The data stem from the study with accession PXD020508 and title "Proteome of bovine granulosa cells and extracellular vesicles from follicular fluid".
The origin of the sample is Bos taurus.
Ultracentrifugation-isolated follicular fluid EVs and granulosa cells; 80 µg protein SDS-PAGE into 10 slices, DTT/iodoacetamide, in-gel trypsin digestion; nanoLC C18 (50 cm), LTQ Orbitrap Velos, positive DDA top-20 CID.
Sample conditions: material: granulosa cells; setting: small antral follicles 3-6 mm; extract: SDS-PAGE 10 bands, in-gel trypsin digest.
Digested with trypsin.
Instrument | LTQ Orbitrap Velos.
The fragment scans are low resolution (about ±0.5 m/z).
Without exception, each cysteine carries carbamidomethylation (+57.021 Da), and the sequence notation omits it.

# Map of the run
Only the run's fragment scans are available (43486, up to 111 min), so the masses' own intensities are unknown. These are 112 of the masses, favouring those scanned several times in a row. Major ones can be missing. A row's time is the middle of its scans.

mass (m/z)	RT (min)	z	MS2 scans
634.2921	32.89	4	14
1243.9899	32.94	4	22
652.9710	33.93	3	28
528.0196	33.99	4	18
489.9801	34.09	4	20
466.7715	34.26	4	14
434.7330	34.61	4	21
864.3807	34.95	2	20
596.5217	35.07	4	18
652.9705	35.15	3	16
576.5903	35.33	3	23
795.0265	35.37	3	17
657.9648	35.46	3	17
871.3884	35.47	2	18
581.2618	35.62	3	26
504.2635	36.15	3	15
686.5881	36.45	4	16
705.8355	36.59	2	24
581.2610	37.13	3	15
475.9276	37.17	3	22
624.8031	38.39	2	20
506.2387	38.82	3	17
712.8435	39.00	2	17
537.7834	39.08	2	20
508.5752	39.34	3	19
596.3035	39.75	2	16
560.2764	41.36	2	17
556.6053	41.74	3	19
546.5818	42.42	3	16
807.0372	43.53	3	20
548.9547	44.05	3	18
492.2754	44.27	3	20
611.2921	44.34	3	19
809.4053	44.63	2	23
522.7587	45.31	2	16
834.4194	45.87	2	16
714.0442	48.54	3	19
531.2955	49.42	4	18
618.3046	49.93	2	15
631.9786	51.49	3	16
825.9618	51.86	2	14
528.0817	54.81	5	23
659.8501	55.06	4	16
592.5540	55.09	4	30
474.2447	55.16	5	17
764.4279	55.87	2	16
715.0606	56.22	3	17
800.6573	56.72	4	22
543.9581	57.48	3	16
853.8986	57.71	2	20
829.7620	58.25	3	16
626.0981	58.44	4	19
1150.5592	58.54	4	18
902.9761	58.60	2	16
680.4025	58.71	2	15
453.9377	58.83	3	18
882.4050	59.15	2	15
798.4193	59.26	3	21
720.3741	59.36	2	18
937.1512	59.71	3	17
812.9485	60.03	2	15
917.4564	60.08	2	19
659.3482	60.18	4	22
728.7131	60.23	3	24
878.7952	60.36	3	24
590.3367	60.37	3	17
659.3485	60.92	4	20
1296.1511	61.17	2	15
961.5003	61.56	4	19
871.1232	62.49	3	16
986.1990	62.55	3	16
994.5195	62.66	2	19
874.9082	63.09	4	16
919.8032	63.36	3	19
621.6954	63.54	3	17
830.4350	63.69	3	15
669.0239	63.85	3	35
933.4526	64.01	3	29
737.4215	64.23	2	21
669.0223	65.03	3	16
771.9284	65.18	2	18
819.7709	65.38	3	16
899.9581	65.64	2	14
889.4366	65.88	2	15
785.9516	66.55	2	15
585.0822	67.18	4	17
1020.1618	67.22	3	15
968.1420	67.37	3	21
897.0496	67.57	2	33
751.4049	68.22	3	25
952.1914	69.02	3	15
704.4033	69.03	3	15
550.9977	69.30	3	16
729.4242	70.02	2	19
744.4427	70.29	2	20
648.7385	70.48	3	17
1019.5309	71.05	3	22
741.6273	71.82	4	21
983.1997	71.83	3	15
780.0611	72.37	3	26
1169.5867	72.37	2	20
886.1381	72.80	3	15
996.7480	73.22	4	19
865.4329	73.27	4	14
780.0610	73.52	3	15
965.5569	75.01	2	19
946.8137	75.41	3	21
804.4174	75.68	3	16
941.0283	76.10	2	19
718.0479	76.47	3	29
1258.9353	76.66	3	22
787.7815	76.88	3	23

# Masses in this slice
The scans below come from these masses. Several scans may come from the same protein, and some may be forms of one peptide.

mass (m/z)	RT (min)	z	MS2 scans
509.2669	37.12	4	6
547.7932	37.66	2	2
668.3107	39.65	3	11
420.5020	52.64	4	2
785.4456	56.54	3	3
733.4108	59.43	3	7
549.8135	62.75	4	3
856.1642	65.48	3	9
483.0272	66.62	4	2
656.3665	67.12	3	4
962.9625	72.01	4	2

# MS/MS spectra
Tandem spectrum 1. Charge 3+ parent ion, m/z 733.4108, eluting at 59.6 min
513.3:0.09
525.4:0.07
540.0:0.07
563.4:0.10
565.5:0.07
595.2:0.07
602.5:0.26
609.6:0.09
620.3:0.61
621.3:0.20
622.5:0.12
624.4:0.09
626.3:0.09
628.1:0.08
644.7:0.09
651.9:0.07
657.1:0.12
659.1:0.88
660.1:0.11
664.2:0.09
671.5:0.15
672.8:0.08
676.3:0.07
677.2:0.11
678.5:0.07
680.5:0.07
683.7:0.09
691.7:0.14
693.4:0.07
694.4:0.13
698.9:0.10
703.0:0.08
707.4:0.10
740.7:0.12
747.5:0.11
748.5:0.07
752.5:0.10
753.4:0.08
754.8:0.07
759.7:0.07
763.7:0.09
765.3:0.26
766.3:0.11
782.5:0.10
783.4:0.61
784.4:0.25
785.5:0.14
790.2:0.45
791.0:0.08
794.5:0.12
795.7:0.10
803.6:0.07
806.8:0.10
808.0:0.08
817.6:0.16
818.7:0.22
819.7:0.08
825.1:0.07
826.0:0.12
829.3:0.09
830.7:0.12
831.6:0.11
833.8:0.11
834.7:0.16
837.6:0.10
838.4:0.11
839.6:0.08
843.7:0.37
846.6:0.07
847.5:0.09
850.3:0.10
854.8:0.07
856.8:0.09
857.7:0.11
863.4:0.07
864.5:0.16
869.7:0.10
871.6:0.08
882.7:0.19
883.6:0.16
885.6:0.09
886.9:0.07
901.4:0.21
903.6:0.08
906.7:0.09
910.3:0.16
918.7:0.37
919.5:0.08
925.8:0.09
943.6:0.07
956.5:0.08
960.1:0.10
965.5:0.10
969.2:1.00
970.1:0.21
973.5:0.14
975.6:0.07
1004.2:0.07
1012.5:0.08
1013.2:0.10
Peak identities: y5 at 563.4; y6 at 620.3; y7 at 783.4; y13++ at 703.0; y14++ at 759.7; y16++ at 843.7; b5 at 513.3; b8 at 794.5; b13++ at 659.1; b15++ at 790.2; b16++ at 818.7; b18++ at 918.7; b19++ at 969.2; y6 13C at 621.3; y7 13C at 784.4
What it could be:
1. AVVQDPALKPLALVYGEATSR, confident, 99%
Protein: Carbonic anhydrase 2 (CA2, P00921)

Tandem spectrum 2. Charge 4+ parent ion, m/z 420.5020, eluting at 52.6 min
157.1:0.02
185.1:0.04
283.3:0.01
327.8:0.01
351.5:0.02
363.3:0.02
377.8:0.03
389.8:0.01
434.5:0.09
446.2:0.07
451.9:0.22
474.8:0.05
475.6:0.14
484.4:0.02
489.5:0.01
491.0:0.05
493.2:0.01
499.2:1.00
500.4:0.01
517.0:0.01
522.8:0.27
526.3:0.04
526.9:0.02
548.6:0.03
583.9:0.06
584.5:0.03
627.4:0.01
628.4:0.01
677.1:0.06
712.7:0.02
Peak identities: y4 at 499.2; y6++ at 377.8; y7++ at 434.5; y8++ at 491.0; y9++ at 526.3; y9+++ at 351.5; y10++ at 583.9; y11++ at 677.1; y11+++ at 451.9; y12++ at 712.7; y12+++ at 475.6; y14+++ at 522.8; b2 at 185.1
What it could be:
1. LAAAWDALIVRPARR, confident, 99%
Protein: ADP-dependent glucokinase (ADPGK, A2VE47)

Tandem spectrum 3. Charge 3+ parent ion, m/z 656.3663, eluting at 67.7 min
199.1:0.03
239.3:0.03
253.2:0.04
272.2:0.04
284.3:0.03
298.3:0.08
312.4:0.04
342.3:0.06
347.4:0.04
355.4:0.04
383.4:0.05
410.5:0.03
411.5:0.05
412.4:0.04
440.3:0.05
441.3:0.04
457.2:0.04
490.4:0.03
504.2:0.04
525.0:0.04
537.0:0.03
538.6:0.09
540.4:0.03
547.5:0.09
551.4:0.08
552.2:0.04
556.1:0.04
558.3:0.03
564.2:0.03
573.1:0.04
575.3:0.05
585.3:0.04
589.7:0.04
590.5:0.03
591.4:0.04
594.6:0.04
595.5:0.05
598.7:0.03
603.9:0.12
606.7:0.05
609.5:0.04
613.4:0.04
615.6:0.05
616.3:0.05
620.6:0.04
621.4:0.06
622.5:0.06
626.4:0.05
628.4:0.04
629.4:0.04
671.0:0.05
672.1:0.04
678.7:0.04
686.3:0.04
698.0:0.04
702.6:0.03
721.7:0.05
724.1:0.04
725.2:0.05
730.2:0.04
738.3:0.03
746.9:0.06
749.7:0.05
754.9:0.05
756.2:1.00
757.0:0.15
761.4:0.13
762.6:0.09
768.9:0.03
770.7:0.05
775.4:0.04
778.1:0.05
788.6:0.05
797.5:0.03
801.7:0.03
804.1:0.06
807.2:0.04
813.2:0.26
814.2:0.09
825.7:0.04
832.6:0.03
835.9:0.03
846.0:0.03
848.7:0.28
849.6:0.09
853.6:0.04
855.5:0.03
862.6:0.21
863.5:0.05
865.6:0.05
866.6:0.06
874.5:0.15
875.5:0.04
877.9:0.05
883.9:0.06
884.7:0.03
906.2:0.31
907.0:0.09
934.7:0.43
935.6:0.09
Peak identities: y5 at 575.3; y7 at 761.4; y8 at 874.5; y14++ at 756.2; y15++ at 813.2; y16++ at 848.7; y17++ at 906.2; y18++ at 934.7; b3 at 272.2; b5 at 457.2; b8 at 738.3; b11++ at 547.5; b12++ at 603.9; b11-H2O++ at 538.6; y8 13C at 875.5
What it could be:
1. VGDANPALQKVLDALDSIK, confident, 99%
Protein: Carbonic anhydrase 2 (CA2, P00921)

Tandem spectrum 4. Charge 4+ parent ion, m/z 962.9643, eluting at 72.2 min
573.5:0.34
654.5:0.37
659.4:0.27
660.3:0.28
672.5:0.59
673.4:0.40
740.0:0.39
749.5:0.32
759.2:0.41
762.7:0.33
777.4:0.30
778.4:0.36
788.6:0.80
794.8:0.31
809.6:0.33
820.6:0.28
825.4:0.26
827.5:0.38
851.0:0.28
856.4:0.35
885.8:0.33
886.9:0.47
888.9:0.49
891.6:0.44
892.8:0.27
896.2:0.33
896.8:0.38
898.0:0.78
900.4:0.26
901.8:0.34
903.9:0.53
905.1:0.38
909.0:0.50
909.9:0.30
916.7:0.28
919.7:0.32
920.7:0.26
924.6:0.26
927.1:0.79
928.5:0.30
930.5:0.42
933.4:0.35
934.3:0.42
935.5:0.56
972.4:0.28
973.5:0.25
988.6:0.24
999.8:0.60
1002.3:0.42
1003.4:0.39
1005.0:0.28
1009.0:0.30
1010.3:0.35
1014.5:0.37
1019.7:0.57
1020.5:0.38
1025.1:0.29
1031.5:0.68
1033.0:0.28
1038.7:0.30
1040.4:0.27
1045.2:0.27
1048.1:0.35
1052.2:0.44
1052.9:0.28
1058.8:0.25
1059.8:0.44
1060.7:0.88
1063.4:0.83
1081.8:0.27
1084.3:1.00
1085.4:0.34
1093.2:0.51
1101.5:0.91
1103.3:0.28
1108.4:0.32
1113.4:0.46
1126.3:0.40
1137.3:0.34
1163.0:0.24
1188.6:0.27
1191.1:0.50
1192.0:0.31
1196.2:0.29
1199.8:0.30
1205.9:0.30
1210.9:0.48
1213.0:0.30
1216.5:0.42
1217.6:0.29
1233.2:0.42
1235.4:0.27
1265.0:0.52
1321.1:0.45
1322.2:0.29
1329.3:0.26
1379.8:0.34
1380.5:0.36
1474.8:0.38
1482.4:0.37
Peak identities: y5 at 659.4; y6 at 788.6; y7 at 901.8; y8 at 1014.5; y16++ at 1019.7; y17++ at 1084.3; y19++ at 1191.1; y20++ at 1265.0; y21++ at 1329.3; y22++ at 1379.8; y24+++ at 988.6; b5 at 573.5; b6 at 672.5; b25++ at 1474.8; b20++ or y29-H2O+++ at 1163.0
What it could be:
1. SKEDLVSQGFTEFTIEDFHNTFM[Oxidation]DLIEQVEKR, confident, 99%
Protein: Ubiquitin thioesterase (OTUB1, Q3T0Y1)

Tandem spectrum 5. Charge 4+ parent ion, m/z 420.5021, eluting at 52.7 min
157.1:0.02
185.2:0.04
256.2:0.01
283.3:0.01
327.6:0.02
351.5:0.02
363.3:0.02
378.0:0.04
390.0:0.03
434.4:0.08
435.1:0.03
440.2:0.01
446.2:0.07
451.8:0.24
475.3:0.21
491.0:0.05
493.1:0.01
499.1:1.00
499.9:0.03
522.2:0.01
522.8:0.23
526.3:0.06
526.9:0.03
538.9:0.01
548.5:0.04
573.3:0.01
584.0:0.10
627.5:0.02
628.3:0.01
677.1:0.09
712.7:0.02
The same precursor as scan 2 and at about the same time. Shared peaks include scan 2's y8++, y9++, y10++, y11++, y11+++, y12++, y12+++ and y14+++.
Peak identities: y6++ at 378.0; y7++ at 434.4; y8++ at 491.0; y9++ at 526.3; y10++ at 584.0; y11++ at 677.1; y11+++ at 451.8; y12++ at 712.7; y12+++ at 475.3; y14+++ at 522.8; b2 at 185.2; y4 or y13+++ at 499.1
What it could be:
1. LAAAWDALIVRPARR, confident, 99%
Protein: ADP-dependent glucokinase (ADPGK, A2VE47)

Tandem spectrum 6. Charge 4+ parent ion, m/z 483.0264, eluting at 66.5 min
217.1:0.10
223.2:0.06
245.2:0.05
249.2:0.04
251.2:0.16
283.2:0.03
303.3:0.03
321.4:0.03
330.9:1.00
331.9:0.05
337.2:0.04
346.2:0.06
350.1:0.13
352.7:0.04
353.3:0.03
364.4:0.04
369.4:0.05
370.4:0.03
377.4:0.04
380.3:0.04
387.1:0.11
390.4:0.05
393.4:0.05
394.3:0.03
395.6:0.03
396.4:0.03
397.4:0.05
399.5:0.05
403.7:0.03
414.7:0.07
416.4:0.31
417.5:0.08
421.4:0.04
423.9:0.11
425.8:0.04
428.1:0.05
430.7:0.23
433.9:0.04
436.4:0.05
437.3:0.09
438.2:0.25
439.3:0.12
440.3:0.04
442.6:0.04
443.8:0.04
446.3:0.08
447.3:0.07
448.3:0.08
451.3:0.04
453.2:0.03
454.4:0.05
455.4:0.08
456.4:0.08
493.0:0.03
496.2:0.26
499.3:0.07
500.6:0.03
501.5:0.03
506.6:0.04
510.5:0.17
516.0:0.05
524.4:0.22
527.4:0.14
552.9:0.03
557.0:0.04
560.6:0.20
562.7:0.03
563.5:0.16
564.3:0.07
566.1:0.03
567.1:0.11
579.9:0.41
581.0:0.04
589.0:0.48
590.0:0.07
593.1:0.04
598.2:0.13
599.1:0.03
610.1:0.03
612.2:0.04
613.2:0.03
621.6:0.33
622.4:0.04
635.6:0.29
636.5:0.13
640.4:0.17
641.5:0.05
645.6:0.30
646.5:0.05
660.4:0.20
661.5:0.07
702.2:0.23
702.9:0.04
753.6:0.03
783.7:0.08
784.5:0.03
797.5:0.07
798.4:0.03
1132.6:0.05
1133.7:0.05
Peak identities: y2 at 303.3; y3 at 416.4; y4 at 563.5; y5 at 660.4; y5++ at 330.9; y6 at 797.5; y8++ at 524.4; y8+++ at 350.1; y9++ at 589.0; y10++ at 645.6; y10+++ at 430.7; y11++ at 702.2; y13+++ at 560.6; y14+++ at 598.2; b2 at 251.2; b4 at 527.4; b5 at 640.4; b6 at 753.6; b8++ at 510.5; b9++ at 567.1; b10++ at 635.6; a2 at 223.2; y9-H2O++ or b14-H2O+++ at 579.9; y3 13C at 417.5; y4 13C at 564.3; b5 13C at 641.5; y5 13C at 661.5; y6 13C at 798.4
What it could be:
1. HLLYLLEHLHPFLQR, confident, 99%
Protein: Beta-1,4-galactosyltransferase (B4GALT4, F6RH18)

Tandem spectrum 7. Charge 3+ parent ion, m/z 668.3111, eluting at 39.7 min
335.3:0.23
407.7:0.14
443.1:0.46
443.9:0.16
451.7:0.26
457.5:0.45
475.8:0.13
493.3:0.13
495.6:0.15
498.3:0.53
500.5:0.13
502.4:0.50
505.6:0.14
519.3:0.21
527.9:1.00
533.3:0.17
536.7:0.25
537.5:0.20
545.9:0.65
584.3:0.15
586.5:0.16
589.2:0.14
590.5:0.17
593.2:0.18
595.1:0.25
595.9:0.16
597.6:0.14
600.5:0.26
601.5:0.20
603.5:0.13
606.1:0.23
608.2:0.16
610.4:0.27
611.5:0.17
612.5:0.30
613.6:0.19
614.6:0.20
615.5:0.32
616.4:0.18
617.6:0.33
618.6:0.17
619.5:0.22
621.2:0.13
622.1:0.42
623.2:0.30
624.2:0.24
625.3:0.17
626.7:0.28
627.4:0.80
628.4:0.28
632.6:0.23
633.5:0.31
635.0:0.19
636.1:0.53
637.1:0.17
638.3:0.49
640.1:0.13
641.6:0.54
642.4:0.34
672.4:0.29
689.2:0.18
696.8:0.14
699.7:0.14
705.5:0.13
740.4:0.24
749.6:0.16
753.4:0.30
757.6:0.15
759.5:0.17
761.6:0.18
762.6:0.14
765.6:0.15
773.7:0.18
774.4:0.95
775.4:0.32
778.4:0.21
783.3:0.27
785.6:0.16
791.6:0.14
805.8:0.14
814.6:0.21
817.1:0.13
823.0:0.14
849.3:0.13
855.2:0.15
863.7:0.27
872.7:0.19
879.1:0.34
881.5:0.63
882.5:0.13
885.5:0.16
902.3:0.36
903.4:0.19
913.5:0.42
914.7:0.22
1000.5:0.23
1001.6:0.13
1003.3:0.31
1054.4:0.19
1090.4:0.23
Peak identities: y2 at 335.3; y3 at 498.3; y4 at 627.4; y5 at 774.4; y7++ at 502.4; y8 at 1090.4; y8++ at 545.9; y14++ at 881.5; b5 at 612.5; b7 at 814.6; b8 at 913.5; b8++ at 457.5; b9 at 1000.5; b11++ at 615.5; b12++ at 689.2; b13++ at 753.4; y4 13C at 628.4; y5 13C at 775.4; b8 13C at 914.7; b9 13C at 1001.6
What it could be:
1. IQKLESDVSTQM[Oxidation]EYCR, confident, 99%
Protein: Fibrinogen beta chain (FGB, P02676)

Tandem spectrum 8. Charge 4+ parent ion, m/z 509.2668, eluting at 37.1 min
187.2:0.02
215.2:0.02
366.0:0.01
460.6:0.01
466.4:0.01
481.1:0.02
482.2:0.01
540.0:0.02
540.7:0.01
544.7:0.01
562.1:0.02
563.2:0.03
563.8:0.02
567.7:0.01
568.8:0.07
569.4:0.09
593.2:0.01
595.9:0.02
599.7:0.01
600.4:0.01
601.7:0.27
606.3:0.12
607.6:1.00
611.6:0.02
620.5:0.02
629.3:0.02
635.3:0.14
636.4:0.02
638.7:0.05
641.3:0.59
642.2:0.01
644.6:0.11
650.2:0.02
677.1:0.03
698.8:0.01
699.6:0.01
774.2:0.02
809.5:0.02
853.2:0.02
Peak identities: y11++ at 620.5; y12++ at 677.1; y14++ at 774.2; y15++ at 809.5; y15+++ at 540.0; y16+++ at 569.4; y17+++ at 607.6; y18+++ at 641.3; b2 at 215.2; y17-H2O+++ or y17-NH3+++ at 601.7
What it could be:
1. ITDSAGHILYSKEDATKGK, confident, 99%
Protein: Transmembrane emp24 domain-containing protein 10 (TMED10, Q5E971)

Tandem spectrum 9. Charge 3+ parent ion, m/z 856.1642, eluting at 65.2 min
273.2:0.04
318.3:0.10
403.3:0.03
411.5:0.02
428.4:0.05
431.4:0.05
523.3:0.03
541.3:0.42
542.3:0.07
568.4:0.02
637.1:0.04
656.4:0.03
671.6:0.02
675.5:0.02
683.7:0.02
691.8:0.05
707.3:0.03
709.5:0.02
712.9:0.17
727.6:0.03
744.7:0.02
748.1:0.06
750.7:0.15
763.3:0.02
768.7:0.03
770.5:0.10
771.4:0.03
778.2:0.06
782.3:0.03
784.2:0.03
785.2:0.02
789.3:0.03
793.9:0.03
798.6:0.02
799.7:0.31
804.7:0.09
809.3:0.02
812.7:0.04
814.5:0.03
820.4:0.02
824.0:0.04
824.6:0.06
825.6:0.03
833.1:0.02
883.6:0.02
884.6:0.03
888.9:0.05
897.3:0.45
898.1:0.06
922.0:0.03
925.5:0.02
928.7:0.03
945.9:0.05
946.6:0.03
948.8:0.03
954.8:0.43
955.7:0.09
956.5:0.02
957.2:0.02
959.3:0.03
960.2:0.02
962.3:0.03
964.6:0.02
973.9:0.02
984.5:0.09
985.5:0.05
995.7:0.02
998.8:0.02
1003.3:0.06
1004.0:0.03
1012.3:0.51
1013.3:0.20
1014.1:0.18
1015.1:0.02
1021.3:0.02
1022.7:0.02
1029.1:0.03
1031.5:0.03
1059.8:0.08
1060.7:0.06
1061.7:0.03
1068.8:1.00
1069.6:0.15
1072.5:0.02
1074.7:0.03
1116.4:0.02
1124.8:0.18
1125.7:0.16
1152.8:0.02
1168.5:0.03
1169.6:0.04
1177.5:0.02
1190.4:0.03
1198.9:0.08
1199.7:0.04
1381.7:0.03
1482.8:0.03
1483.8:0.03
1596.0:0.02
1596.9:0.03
Peak identities: y4 at 428.4; y5 at 541.3; y6 at 656.4; y7 at 770.5; y8 at 883.6; y9 at 984.5; y12 at 1381.7; y13++ at 748.1; y14++ at 804.7; y15++ at 833.1; y16++ at 897.3; y17++ at 954.8; y18++ at 1012.3; y19++ at 1068.8; y19+++ at 712.9; y20+++ at 750.7; y21++ at 1198.9; y21+++ at 799.7; b3 at 318.3; b4 at 431.4; b10 at 1072.5; y19-H2O++ at 1059.8; y5 13C at 542.3; y7 13C at 771.4; y9 13C at 985.5
What it could be:
1. GLFIIDDKGILRQITINDLPVGR, tentative, 50%
2. GLFIIDDKGILRQITLNDLPVGR, tentative, 50%
I/L variants: identical fragment masses.
Protein: Peroxiredoxin-1 (PRDX1, Q5E947) (or a close relative)

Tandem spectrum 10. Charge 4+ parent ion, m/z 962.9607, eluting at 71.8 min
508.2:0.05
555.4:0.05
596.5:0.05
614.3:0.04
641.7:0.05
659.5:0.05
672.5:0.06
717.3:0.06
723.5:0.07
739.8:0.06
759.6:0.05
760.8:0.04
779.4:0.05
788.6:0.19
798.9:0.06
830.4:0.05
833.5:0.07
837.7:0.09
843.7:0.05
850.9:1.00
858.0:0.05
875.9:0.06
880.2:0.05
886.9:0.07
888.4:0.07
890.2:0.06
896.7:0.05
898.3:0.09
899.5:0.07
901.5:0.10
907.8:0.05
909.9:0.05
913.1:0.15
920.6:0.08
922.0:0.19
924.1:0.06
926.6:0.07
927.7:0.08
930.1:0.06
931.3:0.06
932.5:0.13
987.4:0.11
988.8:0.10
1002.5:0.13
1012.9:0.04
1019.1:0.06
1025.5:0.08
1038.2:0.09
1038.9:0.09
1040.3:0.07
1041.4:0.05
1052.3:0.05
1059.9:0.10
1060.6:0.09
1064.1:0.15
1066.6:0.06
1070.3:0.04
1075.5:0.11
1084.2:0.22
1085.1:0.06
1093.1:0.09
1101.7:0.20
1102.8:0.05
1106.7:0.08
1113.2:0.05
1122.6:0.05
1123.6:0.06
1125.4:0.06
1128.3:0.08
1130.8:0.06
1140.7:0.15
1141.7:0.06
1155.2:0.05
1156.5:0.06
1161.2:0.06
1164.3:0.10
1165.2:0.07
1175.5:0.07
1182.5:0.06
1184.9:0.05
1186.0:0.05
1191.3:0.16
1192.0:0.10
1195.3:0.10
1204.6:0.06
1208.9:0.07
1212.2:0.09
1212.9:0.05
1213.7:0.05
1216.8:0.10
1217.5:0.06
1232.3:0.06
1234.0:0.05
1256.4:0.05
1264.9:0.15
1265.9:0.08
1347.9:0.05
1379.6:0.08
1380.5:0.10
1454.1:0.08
The same precursor as scan 4 and at about the same time. Recurring here: scan 4's b6, y6, y7, y17++, y19++, y20++ and y22++.
Peak identities: y6 at 788.6; y7 at 901.5; y17++ at 1084.2; y18++ at 1140.7; y19++ at 1191.3; y20++ at 1264.9; y22++ at 1379.6; y26+++ at 1059.9; y27+++ at 1093.1; y30+++ at 1212.2; b6 at 672.5
What it could be:
1. SKEDLVSQGFTEFTIEDFHNTFM[Oxidation]DLIEQVEKR, confident, 99%
Protein: Ubiquitin thioesterase (OTUB1, Q3T0Y1)

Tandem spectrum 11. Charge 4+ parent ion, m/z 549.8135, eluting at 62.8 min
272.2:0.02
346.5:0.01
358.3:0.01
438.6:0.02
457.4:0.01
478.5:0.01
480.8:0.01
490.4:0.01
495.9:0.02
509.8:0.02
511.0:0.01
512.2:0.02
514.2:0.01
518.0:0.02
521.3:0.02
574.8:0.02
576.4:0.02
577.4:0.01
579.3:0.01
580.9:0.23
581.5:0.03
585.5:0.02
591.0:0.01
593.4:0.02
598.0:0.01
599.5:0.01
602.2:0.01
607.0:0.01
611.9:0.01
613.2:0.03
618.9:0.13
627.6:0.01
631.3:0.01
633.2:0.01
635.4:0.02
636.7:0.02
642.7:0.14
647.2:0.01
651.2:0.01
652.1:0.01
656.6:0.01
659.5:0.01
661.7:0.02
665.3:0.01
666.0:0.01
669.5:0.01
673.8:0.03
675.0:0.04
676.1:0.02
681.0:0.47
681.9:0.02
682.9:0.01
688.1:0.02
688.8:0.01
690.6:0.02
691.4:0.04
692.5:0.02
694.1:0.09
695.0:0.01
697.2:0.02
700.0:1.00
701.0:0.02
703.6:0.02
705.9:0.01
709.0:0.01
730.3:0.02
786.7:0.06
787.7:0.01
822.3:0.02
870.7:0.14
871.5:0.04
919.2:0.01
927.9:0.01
Peak identities: y5 at 576.4; y6 at 691.4; y14++ at 786.7; y15++ at 822.3; y16++ at 870.7; y16+++ at 580.9; y17+++ at 618.9; y18+++ at 642.7; y19+++ at 681.0; y20+++ at 700.0; b13++ at 661.7; b14++ at 697.2; y20-H2O+++ or y20-NH3+++ at 694.1
What it could be:
1. VGDANPALQKVLDALDSIKTK, confident, 99%
Protein: Carbonic anhydrase 2 (CA2, P00921)

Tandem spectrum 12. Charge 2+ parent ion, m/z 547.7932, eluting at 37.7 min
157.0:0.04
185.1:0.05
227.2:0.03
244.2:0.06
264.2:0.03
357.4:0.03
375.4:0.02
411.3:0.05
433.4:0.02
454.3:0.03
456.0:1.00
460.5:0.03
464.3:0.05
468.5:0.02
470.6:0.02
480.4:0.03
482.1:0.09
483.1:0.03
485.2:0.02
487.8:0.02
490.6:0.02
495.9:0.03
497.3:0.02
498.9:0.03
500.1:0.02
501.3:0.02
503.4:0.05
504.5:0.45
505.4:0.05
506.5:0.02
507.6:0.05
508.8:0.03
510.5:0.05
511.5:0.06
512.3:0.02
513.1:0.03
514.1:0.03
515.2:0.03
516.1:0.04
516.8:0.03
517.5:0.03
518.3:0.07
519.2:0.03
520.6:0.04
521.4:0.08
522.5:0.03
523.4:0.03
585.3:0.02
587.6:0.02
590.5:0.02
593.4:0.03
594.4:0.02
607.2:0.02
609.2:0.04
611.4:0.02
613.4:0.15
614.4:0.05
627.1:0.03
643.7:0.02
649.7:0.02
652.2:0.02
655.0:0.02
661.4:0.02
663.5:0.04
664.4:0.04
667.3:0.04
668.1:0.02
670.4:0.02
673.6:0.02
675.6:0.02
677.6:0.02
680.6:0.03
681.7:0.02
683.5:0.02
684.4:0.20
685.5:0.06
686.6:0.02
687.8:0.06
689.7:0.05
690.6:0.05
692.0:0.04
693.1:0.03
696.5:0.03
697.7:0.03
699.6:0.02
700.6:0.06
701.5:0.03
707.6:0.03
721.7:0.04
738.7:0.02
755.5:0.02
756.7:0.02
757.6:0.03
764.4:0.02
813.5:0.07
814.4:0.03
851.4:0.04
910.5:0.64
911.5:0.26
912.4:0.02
Peak identities: y2 at 244.2; y4 at 485.2; y6 at 613.4; y7 at 684.4; y8 at 813.5; y9 at 910.5; y9++ at 456.0; y10++ at 504.5; b2 at 185.1; b5 at 482.1; b9 at 851.4; y2-NH3 at 227.2; b3-H2O at 264.2; b5 13C at 483.1; y6 13C at 614.4; y7 13C at 685.5; y8 13C at 814.4; y9 13C at 911.5
What it could be:
1. SPPEAGAQLPK, confident, 99%
Protein: G protein-coupled receptor 107 (GPR107, F1MT29)

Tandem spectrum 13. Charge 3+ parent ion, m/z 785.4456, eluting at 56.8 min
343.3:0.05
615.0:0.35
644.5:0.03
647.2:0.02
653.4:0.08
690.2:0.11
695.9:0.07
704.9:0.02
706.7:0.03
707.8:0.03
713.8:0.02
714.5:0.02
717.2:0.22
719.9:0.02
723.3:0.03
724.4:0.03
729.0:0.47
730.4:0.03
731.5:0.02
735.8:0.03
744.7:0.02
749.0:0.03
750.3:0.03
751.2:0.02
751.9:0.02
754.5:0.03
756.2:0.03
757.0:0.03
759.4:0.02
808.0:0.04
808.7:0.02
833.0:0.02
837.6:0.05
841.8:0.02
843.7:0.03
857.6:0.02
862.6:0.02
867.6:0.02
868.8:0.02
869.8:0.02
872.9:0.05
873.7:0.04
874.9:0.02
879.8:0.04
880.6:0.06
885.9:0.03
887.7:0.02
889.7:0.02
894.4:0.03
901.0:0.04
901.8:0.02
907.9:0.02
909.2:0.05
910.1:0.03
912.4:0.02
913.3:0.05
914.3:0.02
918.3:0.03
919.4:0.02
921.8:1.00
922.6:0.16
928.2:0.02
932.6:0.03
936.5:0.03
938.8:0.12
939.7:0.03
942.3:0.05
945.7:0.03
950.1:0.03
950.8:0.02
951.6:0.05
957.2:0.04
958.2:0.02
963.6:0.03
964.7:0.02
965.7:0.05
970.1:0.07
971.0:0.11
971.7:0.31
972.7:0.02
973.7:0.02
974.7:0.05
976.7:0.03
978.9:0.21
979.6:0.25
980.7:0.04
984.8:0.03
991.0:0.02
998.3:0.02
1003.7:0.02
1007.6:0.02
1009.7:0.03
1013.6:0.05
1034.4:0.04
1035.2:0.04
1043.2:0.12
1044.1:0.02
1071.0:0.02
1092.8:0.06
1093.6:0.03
Peak identities: y13++ at 717.2; y17++ at 921.8; y17+++ at 615.0; y18++ at 978.9; y19++ at 1043.2; y20+++ at 729.0; y18+++ or a7 at 653.4
What it could be:
1. AVVQDPALKPLALVYGEATSRR, fairly confident, 90%
Protein: Carbonic anhydrase 2 (CA2, P00921)

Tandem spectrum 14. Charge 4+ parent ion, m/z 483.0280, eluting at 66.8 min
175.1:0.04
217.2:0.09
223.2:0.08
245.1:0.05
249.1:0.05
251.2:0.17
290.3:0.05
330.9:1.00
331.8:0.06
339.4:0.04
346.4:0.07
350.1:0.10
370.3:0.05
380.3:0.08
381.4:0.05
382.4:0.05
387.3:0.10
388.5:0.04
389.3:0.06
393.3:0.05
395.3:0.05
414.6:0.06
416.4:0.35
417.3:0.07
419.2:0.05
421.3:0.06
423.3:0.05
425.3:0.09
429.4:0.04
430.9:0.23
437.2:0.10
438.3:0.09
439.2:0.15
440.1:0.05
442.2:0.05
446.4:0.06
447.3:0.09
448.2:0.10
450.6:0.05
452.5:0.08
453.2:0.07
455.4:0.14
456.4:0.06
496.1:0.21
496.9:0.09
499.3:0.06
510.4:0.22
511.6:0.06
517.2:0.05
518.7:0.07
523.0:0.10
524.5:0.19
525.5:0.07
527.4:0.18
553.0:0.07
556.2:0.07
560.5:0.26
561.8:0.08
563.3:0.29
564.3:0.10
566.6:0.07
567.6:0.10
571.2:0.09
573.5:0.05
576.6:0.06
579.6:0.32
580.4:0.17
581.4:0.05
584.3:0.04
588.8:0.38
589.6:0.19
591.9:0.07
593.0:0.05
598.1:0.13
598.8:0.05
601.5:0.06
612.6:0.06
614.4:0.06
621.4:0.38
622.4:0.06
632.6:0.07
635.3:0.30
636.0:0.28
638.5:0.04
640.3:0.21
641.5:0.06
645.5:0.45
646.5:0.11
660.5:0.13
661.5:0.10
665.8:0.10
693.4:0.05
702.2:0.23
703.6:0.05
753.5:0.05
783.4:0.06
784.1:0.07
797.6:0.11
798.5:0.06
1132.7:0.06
Same precursor as scan 6 and at about the same time. Recurring here: that scan's y8++, y8+++, y9++, y10++, y10+++, y11++, y13+++ and y14+++.
Peak identities: y1 at 175.1; y3 at 416.4; y4 at 563.3; y5 at 660.5; y5++ at 330.9; y6 at 797.6; y8++ at 524.5; y8+++ at 350.1; y9++ at 588.8; y10++ at 645.5; y10+++ at 430.9; y11++ at 702.2; y12+++ at 523.0; y13+++ at 560.5; y14+++ at 598.1; b2 at 251.2; b4 at 527.4; b5 at 640.3; b6 at 753.5; b8++ at 510.4; b9 at 1132.7; b10++ at 635.3; a2 at 223.2; y3 13C at 417.3; y4 13C at 564.3; b5 13C at 641.5; y6 13C at 798.5
What it could be:
1. HLLYLLEHLHPFLQR, confident, 99%
Protein: Beta-1,4-galactosyltransferase (B4GALT4, F6RH18)

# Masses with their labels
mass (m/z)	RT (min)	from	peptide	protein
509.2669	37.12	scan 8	ITDSAGHILYSKEDATKGK	TMED10
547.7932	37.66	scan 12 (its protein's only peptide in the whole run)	SPPEAGAQLPK	GPR107 (rests on one peptide)
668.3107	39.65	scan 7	IQKLESDVSTQM[Oxidation]EYCR	FGB
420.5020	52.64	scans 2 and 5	LAAAWDALIVRPARR	ADPGK
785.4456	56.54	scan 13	AVVQDPALKPLALVYGEATSRR	CA2
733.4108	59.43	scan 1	AVVQDPALKPLALVYGEATSR	CA2
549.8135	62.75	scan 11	VGDANPALQKVLDALDSIKTK	CA2
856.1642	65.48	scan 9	GLFIIDDKGILRQITINDLPVGR (I or L uncertain)	PRDX1 (or a close relative)
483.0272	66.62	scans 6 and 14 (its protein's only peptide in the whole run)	HLLYLLEHLHPFLQR	B4GALT4 (rests on one peptide)
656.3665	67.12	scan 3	VGDANPALQKVLDALDSIK	CA2
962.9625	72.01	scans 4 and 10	SKEDLVSQGFTEFTIEDFHNTFM[Oxidation]DLIEQVEKR	OTUB1

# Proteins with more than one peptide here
- Scans 1, 3, 11 and 13: 4 peptides of Carbonic anhydrase 2 (CA2, P00921). These scans cover residues 37-58 and 149-169 of its 260 residues.